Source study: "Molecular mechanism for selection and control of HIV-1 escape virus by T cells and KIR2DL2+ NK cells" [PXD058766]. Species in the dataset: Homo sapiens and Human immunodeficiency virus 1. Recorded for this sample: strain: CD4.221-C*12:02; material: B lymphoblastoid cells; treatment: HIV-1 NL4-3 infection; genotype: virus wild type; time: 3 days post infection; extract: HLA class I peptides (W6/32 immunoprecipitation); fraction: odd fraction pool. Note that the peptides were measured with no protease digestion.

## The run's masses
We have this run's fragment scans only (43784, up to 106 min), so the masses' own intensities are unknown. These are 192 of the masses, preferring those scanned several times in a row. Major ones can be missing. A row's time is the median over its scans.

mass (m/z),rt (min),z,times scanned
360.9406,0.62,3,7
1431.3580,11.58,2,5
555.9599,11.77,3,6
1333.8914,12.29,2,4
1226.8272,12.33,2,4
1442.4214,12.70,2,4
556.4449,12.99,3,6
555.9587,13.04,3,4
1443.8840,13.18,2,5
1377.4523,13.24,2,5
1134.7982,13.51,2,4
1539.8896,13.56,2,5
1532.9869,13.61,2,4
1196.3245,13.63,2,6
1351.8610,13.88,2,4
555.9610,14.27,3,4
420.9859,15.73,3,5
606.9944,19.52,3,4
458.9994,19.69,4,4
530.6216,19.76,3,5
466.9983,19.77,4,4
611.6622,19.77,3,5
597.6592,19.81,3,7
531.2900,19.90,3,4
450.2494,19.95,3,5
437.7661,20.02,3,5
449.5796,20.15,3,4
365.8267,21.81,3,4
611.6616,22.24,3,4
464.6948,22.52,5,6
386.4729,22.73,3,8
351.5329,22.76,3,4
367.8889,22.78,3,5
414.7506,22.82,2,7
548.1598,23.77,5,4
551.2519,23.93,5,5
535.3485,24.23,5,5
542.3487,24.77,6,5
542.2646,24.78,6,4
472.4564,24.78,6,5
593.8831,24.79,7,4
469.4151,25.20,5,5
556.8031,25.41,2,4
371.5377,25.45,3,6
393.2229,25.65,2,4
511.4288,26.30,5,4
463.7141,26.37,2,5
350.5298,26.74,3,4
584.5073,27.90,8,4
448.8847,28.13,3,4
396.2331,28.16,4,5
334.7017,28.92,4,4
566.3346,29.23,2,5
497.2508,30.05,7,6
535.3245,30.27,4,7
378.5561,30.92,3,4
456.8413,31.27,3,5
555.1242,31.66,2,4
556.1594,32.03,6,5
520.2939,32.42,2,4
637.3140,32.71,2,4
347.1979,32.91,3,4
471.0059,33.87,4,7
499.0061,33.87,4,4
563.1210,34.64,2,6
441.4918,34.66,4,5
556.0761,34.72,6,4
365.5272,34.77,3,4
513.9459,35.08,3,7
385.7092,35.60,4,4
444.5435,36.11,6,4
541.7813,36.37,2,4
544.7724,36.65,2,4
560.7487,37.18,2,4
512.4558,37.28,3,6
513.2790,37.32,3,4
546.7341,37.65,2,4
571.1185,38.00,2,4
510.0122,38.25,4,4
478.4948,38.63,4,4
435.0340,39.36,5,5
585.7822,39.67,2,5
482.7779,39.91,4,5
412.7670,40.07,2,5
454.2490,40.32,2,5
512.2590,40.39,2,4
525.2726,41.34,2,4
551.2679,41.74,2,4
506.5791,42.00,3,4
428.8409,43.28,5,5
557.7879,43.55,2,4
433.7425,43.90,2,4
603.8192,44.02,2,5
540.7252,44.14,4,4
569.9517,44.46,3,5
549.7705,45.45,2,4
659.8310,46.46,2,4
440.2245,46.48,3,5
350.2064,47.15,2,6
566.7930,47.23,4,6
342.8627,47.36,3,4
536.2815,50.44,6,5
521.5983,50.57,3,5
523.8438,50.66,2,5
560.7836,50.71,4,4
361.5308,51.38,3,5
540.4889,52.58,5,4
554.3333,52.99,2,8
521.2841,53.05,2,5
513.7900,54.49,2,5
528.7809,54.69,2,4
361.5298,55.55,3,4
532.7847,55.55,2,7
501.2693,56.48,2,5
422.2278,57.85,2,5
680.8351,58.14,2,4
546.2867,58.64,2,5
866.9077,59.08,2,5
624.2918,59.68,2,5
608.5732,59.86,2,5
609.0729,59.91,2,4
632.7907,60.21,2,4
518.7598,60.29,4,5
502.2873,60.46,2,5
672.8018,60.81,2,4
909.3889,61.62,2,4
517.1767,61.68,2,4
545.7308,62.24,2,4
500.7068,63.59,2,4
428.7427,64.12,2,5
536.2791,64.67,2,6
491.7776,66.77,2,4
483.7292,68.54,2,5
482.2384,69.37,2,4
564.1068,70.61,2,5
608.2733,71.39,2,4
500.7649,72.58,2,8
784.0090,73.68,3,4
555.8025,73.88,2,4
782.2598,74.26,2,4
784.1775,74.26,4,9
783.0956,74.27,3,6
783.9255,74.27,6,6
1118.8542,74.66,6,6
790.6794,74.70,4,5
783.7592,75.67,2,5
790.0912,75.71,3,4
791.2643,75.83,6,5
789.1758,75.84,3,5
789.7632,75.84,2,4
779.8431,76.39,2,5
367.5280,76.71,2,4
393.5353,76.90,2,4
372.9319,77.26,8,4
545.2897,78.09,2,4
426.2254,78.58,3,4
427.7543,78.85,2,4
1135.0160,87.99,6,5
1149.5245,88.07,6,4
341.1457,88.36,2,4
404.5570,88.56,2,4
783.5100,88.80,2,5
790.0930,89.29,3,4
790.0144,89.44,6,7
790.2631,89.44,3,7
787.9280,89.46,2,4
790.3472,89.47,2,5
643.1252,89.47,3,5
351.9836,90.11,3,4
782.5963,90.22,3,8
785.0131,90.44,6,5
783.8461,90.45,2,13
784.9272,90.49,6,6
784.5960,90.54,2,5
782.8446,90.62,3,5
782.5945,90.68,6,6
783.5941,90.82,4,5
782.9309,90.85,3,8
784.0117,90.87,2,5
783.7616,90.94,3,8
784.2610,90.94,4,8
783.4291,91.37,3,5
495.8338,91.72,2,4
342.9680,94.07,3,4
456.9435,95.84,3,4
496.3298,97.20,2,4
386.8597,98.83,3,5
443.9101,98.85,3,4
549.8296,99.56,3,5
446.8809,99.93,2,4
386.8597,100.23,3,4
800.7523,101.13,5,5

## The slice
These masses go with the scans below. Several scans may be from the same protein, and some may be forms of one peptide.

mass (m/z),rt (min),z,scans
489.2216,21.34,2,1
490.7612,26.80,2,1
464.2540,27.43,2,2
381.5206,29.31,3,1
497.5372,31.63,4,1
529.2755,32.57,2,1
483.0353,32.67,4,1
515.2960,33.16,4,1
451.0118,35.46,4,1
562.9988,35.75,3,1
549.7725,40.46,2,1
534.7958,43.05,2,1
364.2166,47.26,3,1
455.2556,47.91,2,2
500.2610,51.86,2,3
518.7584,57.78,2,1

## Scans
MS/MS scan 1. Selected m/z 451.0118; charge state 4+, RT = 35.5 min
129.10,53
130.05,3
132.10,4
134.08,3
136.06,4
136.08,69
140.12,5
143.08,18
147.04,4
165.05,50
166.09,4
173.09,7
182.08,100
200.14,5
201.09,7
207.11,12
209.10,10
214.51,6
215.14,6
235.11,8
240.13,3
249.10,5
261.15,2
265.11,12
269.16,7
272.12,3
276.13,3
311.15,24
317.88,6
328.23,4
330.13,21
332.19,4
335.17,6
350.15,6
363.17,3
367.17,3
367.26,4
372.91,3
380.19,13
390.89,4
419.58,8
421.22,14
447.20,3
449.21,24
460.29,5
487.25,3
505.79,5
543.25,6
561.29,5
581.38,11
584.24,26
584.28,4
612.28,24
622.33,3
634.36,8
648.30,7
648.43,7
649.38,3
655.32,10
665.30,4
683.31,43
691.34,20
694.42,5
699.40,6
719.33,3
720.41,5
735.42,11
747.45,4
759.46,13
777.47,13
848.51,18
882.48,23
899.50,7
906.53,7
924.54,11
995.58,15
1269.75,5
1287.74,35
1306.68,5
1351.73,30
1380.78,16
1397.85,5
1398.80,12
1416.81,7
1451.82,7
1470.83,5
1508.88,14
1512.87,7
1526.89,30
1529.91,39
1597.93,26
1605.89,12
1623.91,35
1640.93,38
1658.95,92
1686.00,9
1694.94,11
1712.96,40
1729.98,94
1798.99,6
Candidates, best first:
* AAELLRHKFFQKAKN | 0.99
Source protein: Serine/threonine-protein kinase OSR1 (OXSR1, O95747)
Assignments: 143.08 (b2) | 261.15 (y2) | 272.12 (b3) | 328.23 (int. KAK) | 332.19 (y3) | 460.29 (y4) | 505.79 (y8++) | 735.42 (y6) | 882.48 (y7) | 1416.81 (y11) | 1451.82 (b12-H2O) | 1512.87 (y12-NH3) | 1529.91 (y12) | 1640.93 (y13-H2O) | 1658.95 (y13) | 1712.96 (y14-NH3) | 1729.98 (y14)

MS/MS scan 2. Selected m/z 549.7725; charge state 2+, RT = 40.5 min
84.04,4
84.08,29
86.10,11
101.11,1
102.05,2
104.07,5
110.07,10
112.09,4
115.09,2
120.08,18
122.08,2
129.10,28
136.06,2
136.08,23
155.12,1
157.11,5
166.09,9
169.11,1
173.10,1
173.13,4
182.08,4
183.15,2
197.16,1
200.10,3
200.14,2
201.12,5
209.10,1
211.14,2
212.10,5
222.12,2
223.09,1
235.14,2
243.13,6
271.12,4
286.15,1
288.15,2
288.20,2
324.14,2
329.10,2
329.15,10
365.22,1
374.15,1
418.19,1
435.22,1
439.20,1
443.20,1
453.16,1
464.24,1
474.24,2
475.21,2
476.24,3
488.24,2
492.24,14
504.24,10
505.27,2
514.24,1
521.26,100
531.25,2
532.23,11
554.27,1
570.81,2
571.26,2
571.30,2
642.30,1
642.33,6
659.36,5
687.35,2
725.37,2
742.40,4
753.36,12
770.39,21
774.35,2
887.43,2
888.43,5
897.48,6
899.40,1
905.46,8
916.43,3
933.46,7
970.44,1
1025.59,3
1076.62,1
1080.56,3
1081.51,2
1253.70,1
Candidates, best first:
* KAFSHAQYF | 0.99
Source protein: Zinc finger protein 77 (ZNF77, Q15935)
Assignments: 84.04 (imm. Q-NH3) | 84.08 (imm. K-NH3) | 101.11 (a1) | 110.07 (imm. H) | 120.08 (imm. F) | 136.08 (imm. Y) | 166.09 (y1) | 200.14 (b2) | 286.15 (b5++) | 329.15 (y2) | 439.20 (y3-H2O) | 443.20 (int. AFSH) | 554.27 (b5-NH3) | 571.30 (b5) | 642.33 (b6) | 742.40 (a7) | 753.36 (b7-NH3) | 770.39 (b7) | 899.40 (y7) | 905.46 (a8) | 916.43 (b8-NH3) | 933.46 (b8) | 970.44 (y8)

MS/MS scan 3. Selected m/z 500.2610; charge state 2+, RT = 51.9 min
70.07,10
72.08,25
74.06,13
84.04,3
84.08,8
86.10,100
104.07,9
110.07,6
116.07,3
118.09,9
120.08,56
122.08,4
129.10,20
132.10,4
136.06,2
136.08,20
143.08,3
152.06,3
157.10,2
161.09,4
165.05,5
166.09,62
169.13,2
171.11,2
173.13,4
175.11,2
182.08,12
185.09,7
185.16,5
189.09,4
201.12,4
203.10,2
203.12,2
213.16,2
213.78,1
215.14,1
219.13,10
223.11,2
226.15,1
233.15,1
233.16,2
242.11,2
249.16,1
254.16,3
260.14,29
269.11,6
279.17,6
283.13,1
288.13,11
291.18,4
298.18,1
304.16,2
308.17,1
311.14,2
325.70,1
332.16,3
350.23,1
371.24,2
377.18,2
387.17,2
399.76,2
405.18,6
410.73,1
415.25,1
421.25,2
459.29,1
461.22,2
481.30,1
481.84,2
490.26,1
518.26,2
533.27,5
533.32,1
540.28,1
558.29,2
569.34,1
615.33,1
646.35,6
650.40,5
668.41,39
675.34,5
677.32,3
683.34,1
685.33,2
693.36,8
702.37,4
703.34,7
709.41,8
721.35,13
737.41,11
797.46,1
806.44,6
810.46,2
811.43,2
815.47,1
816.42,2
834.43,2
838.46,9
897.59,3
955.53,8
Candidates, best first:
* STKPGSYIF | 0.80
* anything else | 0.20
Source protein: E3 ubiquitin-protein ligase CBL-B (CBLB, Q13191), if the peptide is right
Assignments: 70.07 (imm. P) | 74.06 (imm. T) | 84.08 (imm. K-NH3) | 86.10 (imm. L/I) | 120.08 (imm. F) | 136.08 (imm. Y) | 161.09 (a2) | 166.09 (y1) | 189.09 (b2) | 226.15 (int. KP) | 242.11 (int. PGS) | 279.17 (y2) | 405.18 (int. PGSY) | 518.26 (int. PGSYI) | 540.28 (b6-H2O) | 558.29 (b6) | 683.34 (y6) | 693.36 (a7) | 703.34 (b7-H2O) | 721.35 (b7) | 806.44 (a8) | 811.43 (y7) | 816.42 (b8-H2O) | 834.43 (b8)

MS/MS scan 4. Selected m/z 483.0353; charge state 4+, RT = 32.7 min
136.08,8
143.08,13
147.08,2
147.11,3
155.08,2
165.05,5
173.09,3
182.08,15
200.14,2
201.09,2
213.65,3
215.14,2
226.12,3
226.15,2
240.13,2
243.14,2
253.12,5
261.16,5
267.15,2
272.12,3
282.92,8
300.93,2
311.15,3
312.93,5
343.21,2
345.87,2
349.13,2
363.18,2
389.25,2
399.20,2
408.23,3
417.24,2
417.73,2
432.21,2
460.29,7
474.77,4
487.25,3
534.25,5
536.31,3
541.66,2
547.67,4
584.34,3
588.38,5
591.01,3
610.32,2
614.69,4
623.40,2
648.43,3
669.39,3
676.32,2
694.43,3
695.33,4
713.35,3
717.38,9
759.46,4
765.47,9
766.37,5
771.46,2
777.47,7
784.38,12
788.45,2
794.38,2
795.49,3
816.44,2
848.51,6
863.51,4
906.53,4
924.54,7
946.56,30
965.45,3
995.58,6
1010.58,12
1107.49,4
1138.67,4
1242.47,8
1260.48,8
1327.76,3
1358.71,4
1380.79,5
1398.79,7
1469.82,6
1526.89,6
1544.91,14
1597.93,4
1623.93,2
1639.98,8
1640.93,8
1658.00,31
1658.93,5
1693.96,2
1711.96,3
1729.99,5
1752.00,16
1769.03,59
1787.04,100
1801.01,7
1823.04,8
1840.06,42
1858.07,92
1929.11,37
Relative to scan 1, the neutral mass is about 128.09 Da heavier. Shared peaks include that scan's b2 and b3. Shifted by that mass: that scan's y2 to 389.25 (y3 here), y3 to 460.29 (y4 here), y4 to 588.38 (y5 here), y6 to 863.51 (y7 here), y7 to 1010.58 (y8 here).
Candidates, best first:
* AAELLRHKFFQKAKNK | 0.99
Source protein: Serine/threonine-protein kinase OSR1 (OXSR1, O95747)
Assignments: 143.08 (b2) | 147.11 (y1) | 173.09 (int. AE-CO) | 200.14 (int. KA) | 201.09 (int. AE) | 243.14 (y2-H2O) | 261.16 (y2) | 272.12 (b3) | 389.25 (y3) | 460.29 (y4) | 588.38 (y5) | 863.51 (y7) | 1010.58 (y8) | 1138.67 (y9) | 1469.82 (b12) | 1544.91 (y12) | 1658.00 (y13) | 1769.03 (y14-H2O) | 1787.04 (y14) | 1840.06 (y15-H2O) | 1858.07 (y15) | 1929.11 (precursor)

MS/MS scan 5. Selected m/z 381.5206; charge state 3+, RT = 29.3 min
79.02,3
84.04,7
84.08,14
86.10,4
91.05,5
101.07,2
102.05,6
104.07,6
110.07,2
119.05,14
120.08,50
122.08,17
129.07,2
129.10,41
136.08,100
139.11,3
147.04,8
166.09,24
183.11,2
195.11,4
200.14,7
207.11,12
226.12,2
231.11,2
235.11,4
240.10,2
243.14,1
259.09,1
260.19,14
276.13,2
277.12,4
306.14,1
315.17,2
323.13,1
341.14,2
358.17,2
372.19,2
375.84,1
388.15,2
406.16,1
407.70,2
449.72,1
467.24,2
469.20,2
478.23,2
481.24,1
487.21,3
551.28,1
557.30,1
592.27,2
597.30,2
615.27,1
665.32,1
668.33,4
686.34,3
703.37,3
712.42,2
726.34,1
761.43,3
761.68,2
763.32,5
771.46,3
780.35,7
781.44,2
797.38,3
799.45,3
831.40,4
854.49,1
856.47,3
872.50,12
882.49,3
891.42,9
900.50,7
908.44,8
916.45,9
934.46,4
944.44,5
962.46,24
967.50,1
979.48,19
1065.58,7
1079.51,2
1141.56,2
Candidates, best first:
* YAKDNKEQF | 0.99
Source protein: RWD domain-containing protein 4 (RWDD4, Q6NW29)
Assignments: 84.04 (imm. E-H2O) | 84.08 (imm. K-NH3) | 101.07 (imm. Q) | 102.05 (imm. E) | 120.08 (imm. F) | 136.08 (imm. Y) | 166.09 (y1) | 200.14 (int. AK) | 207.11 (a2) | 235.11 (b2) | 243.14 (int. NK) | 276.13 (y2-H2O) | 277.12 (y2-NH3) | 315.17 (int. AKD) | 358.17 (int. KDN) | 372.19 (int. NKE) | 375.84 (precursor-NH3+++) | 406.16 (y3-NH3) | 478.23 (b4) | 481.24 (y8-H2O++) | 487.21 (int. DNKE) | 551.28 (y4) | 592.27 (b5) | 665.32 (y5) | 763.32 (y6-NH3) | 780.35 (y6) | 831.40 (b7-H2O) | 891.42 (y7-NH3) | 908.44 (y7) | 962.46 (y8-NH3) | 979.48 (y8)

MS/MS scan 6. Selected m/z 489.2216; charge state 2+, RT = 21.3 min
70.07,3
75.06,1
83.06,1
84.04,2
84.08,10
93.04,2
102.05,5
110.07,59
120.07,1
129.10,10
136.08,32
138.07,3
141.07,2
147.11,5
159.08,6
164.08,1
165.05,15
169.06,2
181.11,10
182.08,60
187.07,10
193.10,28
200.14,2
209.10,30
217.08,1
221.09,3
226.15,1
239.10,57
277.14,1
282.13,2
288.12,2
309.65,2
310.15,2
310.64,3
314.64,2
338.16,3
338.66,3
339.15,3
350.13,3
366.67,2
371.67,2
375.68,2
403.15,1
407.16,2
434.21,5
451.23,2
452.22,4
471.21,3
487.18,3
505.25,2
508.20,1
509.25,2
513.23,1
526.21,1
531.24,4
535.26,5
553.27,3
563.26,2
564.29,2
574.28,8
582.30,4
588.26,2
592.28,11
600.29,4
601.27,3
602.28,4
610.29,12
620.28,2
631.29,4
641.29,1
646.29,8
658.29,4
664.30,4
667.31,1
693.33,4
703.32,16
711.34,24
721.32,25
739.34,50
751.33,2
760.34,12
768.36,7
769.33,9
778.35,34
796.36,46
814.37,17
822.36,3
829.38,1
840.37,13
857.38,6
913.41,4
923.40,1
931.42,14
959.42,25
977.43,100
Candidates, best first:
* HAKDTGEGY | 0.99
Source protein: Prolyl endopeptidase-like (PREPL, Q4J6C6)
Assignments: 84.04 (imm. E-H2O) | 84.08 (imm. K-NH3) | 102.05 (imm. E) | 110.07 (imm. H) | 136.08 (imm. Y) | 141.07 (int. TG-H2O) | 159.08 (int. TG) | 169.06 (int. GE-H2O) | 181.11 (a2) | 182.08 (y1) | 187.07 (int. GE) | 200.14 (int. AK) | 209.10 (b2) | 217.08 (int. DT) | 221.09 (y2-H2O) | 239.10 (y2) | 277.14 (b5++) | 288.12 (int. TGE) | 350.13 (y3-H2O) | 403.15 (int. DTGE) | 407.16 (y4-H2O) | 434.21 (b4-H2O) | 452.22 (b4) | 508.20 (y5-H2O) | 526.21 (y5) | 535.26 (b5-H2O) | 553.27 (b5) | 582.30 (a6) | 592.28 (b6-H2O) | 610.29 (b6) | 711.34 (a7) | 721.32 (b7-H2O) | 739.34 (b7) | 751.33 (y7-H2O) | 768.36 (a8) | 769.33 (y7) | 778.35 (b8-H2O) | 796.36 (b8) | 822.36 (y8-H2O) | 840.37 (y8) | 977.43 (precursor)

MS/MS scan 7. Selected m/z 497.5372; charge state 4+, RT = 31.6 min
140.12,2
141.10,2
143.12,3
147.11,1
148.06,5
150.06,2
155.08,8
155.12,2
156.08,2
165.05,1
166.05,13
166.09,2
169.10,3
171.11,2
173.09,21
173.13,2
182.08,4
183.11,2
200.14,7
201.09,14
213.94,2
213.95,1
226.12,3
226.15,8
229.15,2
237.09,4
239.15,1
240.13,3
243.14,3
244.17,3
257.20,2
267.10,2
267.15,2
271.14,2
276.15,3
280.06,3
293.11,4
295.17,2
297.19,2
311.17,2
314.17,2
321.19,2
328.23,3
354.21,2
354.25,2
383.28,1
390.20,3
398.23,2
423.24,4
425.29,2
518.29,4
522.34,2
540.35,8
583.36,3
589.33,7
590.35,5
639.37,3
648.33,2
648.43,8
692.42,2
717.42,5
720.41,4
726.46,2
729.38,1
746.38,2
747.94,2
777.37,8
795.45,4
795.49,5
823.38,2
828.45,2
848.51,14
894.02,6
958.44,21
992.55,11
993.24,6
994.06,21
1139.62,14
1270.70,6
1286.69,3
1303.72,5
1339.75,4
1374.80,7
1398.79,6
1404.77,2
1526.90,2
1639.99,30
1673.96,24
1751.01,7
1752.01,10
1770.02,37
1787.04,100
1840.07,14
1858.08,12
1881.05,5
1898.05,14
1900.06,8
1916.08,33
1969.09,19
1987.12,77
Candidates, best first:
* AELLRHKFFQKAKNKE | 0.99
Source protein: Serine/threonine-protein kinase OSR1 (OXSR1, O95747)
Assignments: 148.06 (y1) | 173.09 (a2) | 200.14 (int. KA) | 201.09 (b2) | 243.14 (int. KN) | 276.15 (y2) | 295.17 (y5++) | 314.17 (b3) | 328.23 (int. KAK) | 383.28 (int. LLR) | 390.20 (y3) | 423.24 (y7++) | 518.29 (y4) | 583.36 (b5) | 589.33 (y5) | 639.37 (y15+++) | 692.42 (a6) | 717.42 (y6) | 720.41 (b6) | 848.51 (b7) | 894.02 (y14++) | 992.55 (y8) | 994.06 (precursor++) | 1139.62 (y9) | 1270.70 (b10) | 1398.79 (b11) | 1404.77 (y11) | 1673.96 (y13) | 1770.02 (y14-NH3) | 1787.04 (y14) | 1840.07 (b15) | 1916.08 (y15) | 1987.12 (precursor)

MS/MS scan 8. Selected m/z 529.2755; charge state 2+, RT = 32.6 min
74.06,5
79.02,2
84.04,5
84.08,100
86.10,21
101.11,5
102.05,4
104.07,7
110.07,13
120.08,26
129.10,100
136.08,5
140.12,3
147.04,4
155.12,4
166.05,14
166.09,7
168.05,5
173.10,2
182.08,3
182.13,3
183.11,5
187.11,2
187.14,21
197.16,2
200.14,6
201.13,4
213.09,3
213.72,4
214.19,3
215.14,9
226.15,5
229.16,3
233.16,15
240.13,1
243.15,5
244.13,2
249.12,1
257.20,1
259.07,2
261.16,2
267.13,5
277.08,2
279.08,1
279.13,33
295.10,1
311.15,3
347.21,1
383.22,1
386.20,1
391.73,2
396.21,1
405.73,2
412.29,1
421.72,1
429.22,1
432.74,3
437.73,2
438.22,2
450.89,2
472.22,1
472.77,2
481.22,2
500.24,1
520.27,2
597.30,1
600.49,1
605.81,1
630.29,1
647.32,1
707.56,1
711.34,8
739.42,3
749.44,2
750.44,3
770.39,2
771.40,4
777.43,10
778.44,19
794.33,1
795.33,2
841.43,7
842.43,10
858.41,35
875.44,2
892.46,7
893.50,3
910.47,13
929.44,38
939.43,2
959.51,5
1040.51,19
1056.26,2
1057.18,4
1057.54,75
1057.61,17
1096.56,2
Candidates, best first:
* KAFNRSSTF | 0.99
Source protein: Zinc finger protein 66 (ZNF66, Q6ZN08)
Assignments: 74.06 (imm. T) | 84.08 (imm. K-NH3) | 101.11 (a1) | 120.08 (imm. F) | 166.09 (y1) | 182.13 (b2-H2O) | 183.11 (b2-NH3) | 200.14 (b2) | 249.12 (y2-H2O) | 267.13 (y2) | 347.21 (b3) | 396.21 (b7++) | 437.73 (b8-H2O++) | 438.22 (b8-NH3++) | 520.27 (precursor-H2O++) | 597.30 (y5) | 711.34 (y6) | 858.41 (y7) | 875.44 (b8-NH3) | 892.46 (b8) | 929.44 (y8) | 1057.54 (precursor)

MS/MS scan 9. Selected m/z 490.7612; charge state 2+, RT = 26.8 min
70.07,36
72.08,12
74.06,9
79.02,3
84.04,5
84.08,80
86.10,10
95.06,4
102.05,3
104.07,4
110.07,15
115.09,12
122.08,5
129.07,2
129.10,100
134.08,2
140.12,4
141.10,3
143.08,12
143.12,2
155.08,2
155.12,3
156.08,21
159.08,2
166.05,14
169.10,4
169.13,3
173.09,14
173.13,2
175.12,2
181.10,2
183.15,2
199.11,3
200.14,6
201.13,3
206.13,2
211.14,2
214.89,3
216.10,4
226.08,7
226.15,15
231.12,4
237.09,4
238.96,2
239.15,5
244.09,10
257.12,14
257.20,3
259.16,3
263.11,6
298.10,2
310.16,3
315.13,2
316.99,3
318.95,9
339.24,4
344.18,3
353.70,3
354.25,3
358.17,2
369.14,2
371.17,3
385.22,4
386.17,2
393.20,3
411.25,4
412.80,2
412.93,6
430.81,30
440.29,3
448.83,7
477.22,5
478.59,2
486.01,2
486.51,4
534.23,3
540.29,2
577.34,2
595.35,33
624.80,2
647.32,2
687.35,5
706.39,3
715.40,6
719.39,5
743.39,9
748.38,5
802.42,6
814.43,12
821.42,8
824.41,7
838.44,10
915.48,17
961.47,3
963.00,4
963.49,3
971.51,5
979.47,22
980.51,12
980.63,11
Candidates, best first:
* AANEPLKTH | 0.98
Source protein: T-cell leukemia translocation-altered gene protein (TCTA, P57738)
Assignments: 70.07 (imm. P) | 74.06 (imm. T) | 84.04 (imm. E-H2O) | 84.08 (imm. K-NH3) | 86.10 (imm. L/I) | 102.05 (imm. E) | 110.07 (imm. H) | 115.09 (a2) | 143.08 (b2) | 156.08 (y1) | 257.12 (b3) | 315.13 (int. ANE) | 339.24 (int. PLK) | 353.70 (b7-H2O++) | 358.17 (a4) | 369.14 (b4-NH3) | 385.22 (y3) | 386.17 (b4) | 440.29 (int. PLKT) | 577.34 (y5-H2O) | 595.35 (y5) | 706.39 (b7-H2O) | 821.42 (y7-NH3) | 838.44 (y7) | 980.51 (precursor)

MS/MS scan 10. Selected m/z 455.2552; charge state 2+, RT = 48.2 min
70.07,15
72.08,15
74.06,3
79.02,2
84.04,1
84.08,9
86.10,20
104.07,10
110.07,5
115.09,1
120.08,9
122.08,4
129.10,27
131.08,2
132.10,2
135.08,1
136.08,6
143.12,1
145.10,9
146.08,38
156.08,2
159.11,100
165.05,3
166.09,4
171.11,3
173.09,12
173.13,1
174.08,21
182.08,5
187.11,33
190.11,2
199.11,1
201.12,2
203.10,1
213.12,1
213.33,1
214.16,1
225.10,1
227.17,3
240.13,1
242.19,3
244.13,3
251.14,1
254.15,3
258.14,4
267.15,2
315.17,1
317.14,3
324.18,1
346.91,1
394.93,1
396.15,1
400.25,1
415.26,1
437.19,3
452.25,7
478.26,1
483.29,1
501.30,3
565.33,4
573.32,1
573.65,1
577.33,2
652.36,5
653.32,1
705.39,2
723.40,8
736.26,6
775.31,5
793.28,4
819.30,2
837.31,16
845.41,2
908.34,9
Candidates, best first:
* SVASIKTGF | 0.95
Source protein: Eukaryotic translation initiation factor 2 subunit 2 (EIF2S2, P20042)
Assignments: 72.08 (imm. V) | 74.06 (imm. T) | 84.08 (imm. K-NH3) | 86.10 (imm. L/I) | 120.08 (imm. F) | 143.12 (int. VA-CO) | 159.11 (a2) | 166.09 (y1) | 171.11 (int. VA) | 173.13 (int. SI-CO) | 187.11 (b2) | 201.12 (int. SI) | 240.13 (b3-H2O) | 242.19 (int. IK) | 258.14 (b3) | 400.25 (int. ASIK) | 452.25 (y4) | 565.33 (y5) | 652.36 (y6) | 705.39 (y7-H2O) | 723.40 (y7)

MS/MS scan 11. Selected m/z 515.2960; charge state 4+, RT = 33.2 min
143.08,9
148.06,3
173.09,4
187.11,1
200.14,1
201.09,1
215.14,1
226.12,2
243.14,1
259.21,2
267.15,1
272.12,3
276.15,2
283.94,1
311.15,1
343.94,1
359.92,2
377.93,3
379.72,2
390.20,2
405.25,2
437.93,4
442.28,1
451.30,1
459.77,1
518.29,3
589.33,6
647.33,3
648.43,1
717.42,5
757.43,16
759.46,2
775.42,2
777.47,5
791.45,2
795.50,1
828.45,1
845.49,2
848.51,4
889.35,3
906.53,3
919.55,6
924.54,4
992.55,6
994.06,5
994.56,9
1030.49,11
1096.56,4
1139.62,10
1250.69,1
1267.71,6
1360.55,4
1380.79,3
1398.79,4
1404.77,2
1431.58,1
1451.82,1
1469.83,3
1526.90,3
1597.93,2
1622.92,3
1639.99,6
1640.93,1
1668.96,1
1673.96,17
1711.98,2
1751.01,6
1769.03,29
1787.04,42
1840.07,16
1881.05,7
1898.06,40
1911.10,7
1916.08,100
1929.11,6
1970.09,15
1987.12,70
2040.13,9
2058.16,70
Relative to scan 7, the neutral mass is about 71.04 Da heavier. The peaks in common include scan 7's y5, y6, y8, y9, y11, y13, y14 and y15. Shifted by that mass: that scan's b2 to 272.12 (b3 here), b6 to 791.45 (b7 here), b7 to 919.55 (b8 here), b11 to 1469.83 (b12 here), b15 to 1911.10 (b16 here).
Candidates, best first:
* AAELLRHKFFQKAKNKE | 0.99
Source protein: Serine/threonine-protein kinase OSR1 (OXSR1, O95747)
Assignments: 143.08 (b2) | 148.06 (y1) | 173.09 (int. AE-CO) | 200.14 (int. KA) | 201.09 (int. AE) | 243.14 (int. KN) | 272.12 (b3) | 276.15 (y2) | 390.20 (y3) | 442.28 (int. KAKN) | 518.29 (y4) | 589.33 (y5) | 717.42 (y6) | 791.45 (b7) | 828.45 (y7-NH3) | 845.49 (y7) | 919.55 (b8) | 992.55 (y8) | 994.06 (y16++) | 994.56 (y16++ iso1) | 1139.62 (y9) | 1250.69 (y10-NH3) | 1267.71 (y10) | 1404.77 (y11) | 1451.82 (b12-H2O) | 1469.83 (b12) | 1668.96 (b14) | 1673.96 (y13) | 1769.03 (y14-H2O) | 1787.04 (y14) | 1898.06 (y15-H2O) | 1911.10 (b16) | 1916.08 (y15) | 1970.09 (y16-NH3) | 1987.12 (y16) | 2058.16 (precursor)

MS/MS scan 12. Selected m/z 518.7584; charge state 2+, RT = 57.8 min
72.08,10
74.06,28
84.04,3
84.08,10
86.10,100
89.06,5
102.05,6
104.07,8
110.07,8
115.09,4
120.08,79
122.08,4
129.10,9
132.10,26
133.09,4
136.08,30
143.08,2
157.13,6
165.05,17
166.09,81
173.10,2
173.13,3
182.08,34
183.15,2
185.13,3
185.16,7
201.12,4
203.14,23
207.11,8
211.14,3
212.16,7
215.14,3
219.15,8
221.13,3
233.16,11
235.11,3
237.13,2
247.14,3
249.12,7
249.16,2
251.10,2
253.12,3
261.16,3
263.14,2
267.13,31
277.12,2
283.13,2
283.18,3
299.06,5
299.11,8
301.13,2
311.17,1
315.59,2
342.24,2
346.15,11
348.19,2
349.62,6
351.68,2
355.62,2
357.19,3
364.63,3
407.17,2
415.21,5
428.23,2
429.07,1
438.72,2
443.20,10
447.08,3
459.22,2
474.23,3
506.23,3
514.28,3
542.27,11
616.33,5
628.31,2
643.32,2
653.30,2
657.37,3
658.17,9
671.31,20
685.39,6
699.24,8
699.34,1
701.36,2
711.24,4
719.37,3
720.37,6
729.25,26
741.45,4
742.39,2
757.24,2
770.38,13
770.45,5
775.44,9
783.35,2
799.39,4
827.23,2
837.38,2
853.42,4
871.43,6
Candidates, best first:
* AAYHVEVTF | 0.99
Source protein: Dual serine/threonine and tyrosine protein kinase (DSTYK, Q6XUX3)
Assignments: 72.08 (imm. V) | 74.06 (imm. T) | 84.04 (imm. E-H2O) | 102.05 (imm. E) | 110.07 (imm. H) | 115.09 (a2) | 120.08 (imm. F) | 136.08 (imm. Y) | 143.08 (b2) | 166.09 (y1) | 249.12 (y2-H2O) | 267.13 (y2) | 348.19 (y3-H2O) | 415.21 (a4) | 438.72 (y7-H2O++) | 443.20 (b4) | 474.23 (y8-H2O++) | 514.28 (a5) | 542.27 (b5) | 643.32 (a6) | 653.30 (b6-H2O) | 671.31 (b6) | 742.39 (a7) | 770.38 (b7) | 853.42 (b8-H2O) | 871.43 (b8)

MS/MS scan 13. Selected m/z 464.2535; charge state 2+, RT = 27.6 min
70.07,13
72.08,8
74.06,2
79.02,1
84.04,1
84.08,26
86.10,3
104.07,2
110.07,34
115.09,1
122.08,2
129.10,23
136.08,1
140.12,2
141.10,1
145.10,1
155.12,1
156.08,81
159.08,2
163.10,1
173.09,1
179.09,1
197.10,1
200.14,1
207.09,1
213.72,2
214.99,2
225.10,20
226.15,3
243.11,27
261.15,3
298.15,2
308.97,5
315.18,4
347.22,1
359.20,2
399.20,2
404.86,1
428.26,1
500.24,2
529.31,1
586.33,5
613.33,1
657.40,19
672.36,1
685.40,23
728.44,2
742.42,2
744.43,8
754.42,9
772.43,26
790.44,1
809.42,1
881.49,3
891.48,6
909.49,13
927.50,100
Candidates, best first:
* SARAISVSH | 0.90
* SARIASVSH | 0.05
Source protein: Teneurin-1 (TENM1, Q9UKZ4)
Assignments (first sequence): 72.08 (imm. V) | 86.10 (imm. L/I) | 110.07 (imm. H) | 156.08 (y1) | 159.08 (b2) | 225.10 (y2-H2O) | 243.11 (y2) | 298.15 (b3-NH3) | 315.18 (b3) | 428.26 (int. RAIS) | 586.33 (b6) | 613.33 (y6) | 657.40 (a7) | 685.40 (b7) | 744.43 (a8) | 754.42 (b8-H2O) | 772.43 (b8) | 927.50 (precursor)

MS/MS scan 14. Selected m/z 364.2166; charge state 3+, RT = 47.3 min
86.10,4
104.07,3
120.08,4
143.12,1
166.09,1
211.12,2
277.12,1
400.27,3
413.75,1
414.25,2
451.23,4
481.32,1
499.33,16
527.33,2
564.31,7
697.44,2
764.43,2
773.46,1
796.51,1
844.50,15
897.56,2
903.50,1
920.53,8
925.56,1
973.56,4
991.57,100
Candidates, best first:
* VARSILREF | 0.99
Source protein: E3 ubiquitin-protein ligase CBL-B (CBLB, Q13191)
Assignments: 86.10 (imm. L/I) | 120.08 (imm. F) | 143.12 (a2) | 166.09 (y1) | 277.12 (y2-H2O) | 414.25 (b4) | 451.23 (y3) | 499.33 (a5) | 527.33 (b5) | 564.31 (y4) | 764.43 (y6) | 796.51 (b7) | 897.56 (a8) | 903.50 (y7-NH3) | 920.53 (y7) | 925.56 (b8) | 973.56 (y8-H2O) | 991.57 (y8)

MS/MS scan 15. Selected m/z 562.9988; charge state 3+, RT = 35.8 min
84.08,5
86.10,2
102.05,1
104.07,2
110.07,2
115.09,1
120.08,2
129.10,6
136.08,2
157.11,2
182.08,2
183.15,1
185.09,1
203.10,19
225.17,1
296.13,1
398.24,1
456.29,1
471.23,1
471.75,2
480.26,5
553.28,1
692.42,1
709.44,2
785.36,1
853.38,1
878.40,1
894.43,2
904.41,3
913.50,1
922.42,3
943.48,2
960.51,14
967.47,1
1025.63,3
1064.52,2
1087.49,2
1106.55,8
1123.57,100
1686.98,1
Candidates, best first:
* AAELLRHKFFQKAK | 0.30
* anything else | 0.70
Source protein: Serine/threonine-protein kinase OSR1 (OXSR1, O95747), if the peptide is right
Assignments: 84.08 (imm. K-NH3) | 86.10 (imm. L/I) | 102.05 (imm. E) | 110.07 (imm. H) | 115.09 (a2) | 120.08 (imm. F) | 129.10 (y1-H2O) | 456.29 (y4-H2O) | 1686.98 (precursor)

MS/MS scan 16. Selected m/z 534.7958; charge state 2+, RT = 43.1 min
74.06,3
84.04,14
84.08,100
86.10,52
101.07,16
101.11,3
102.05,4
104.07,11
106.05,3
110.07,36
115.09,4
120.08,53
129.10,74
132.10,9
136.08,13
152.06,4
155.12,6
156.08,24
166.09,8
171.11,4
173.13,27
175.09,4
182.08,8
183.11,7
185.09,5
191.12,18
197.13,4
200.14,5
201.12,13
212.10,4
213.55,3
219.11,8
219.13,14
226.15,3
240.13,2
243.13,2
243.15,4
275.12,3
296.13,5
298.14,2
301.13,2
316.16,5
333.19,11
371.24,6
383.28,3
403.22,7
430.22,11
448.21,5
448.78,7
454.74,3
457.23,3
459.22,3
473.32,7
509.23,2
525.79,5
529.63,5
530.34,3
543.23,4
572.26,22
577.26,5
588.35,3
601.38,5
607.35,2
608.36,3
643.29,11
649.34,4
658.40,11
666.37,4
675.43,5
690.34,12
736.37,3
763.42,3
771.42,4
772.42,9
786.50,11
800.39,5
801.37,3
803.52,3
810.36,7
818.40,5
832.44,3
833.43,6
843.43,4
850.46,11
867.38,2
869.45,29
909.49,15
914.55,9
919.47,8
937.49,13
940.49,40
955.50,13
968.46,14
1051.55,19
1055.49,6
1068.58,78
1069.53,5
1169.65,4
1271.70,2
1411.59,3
Candidates, best first:
* KAFRYPSSL | 0.99
Source protein: Zinc finger protein 77 (ZNF77, Q15935)
Assignments: 84.08 (imm. K-NH3) | 86.10 (imm. L/I) | 101.11 (a1) | 120.08 (imm. F) | 132.10 (y1) | 136.08 (imm. Y) | 183.11 (b2-NH3) | 200.14 (b2) | 201.12 (y2-H2O) | 219.13 (y2) | 243.15 (b4-H2O++) | 403.22 (y4) | 525.79 (precursor-H2O++) | 649.34 (b5-NH3) | 666.37 (b5) | 763.42 (b6) | 832.44 (b7-H2O) | 833.43 (b7-NH3) | 850.46 (b7) | 869.45 (y7) | 909.49 (a8) | 919.47 (b8-H2O) | 937.49 (b8) | 940.49 (y8) | 1068.58 (precursor)

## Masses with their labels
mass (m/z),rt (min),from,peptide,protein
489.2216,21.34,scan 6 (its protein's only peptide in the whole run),HAKDTGEGY,PREPL (rests on one peptide)
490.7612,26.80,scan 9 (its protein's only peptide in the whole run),AANEPLKTH,TCTA (rests on one peptide)
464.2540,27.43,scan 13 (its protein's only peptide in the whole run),SARAISVSH,TENM1 (rests on one peptide)
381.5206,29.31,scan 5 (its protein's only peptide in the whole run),YAKDNKEQF,RWDD4 (rests on one peptide)
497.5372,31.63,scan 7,AELLRHKFFQKAKNKE,OXSR1
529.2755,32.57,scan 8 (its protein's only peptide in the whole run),KAFNRSSTF,ZNF66 (rests on one peptide)
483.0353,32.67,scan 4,AAELLRHKFFQKAKNK,OXSR1
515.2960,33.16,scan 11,AAELLRHKFFQKAKNKE,OXSR1
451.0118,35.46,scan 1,AAELLRHKFFQKAKN,OXSR1
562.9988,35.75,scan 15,AAELLRHKFFQKAK (only a guess),"OXSR1, if the peptide is right"
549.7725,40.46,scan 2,KAFSHAQYF,ZNF77
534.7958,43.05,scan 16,KAFRYPSSL,ZNF77
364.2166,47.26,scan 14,VARSILREF,CBLB
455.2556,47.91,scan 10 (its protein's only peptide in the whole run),SVASIKTGF,EIF2S2 (rests on one peptide)
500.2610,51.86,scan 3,STKPGSYIF (uncertain),"CBLB, if the peptide is right"
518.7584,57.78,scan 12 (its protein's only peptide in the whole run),AAYHVEVTF,DSTYK (rests on one peptide)

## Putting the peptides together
- Scans 1, 4, 7 and 11: 4 peptides of Serine/threonine-protein kinase OSR1 (OXSR1, O95747). These scans cover residues 282-298 of its 527 residues. Scan 15 may belong here too.
- Scans 2 and 16: 2 peptides of Zinc finger protein 77 (ZNF77, Q15935). These scans cover residues 359-367 and 471-479 of its 545 residues.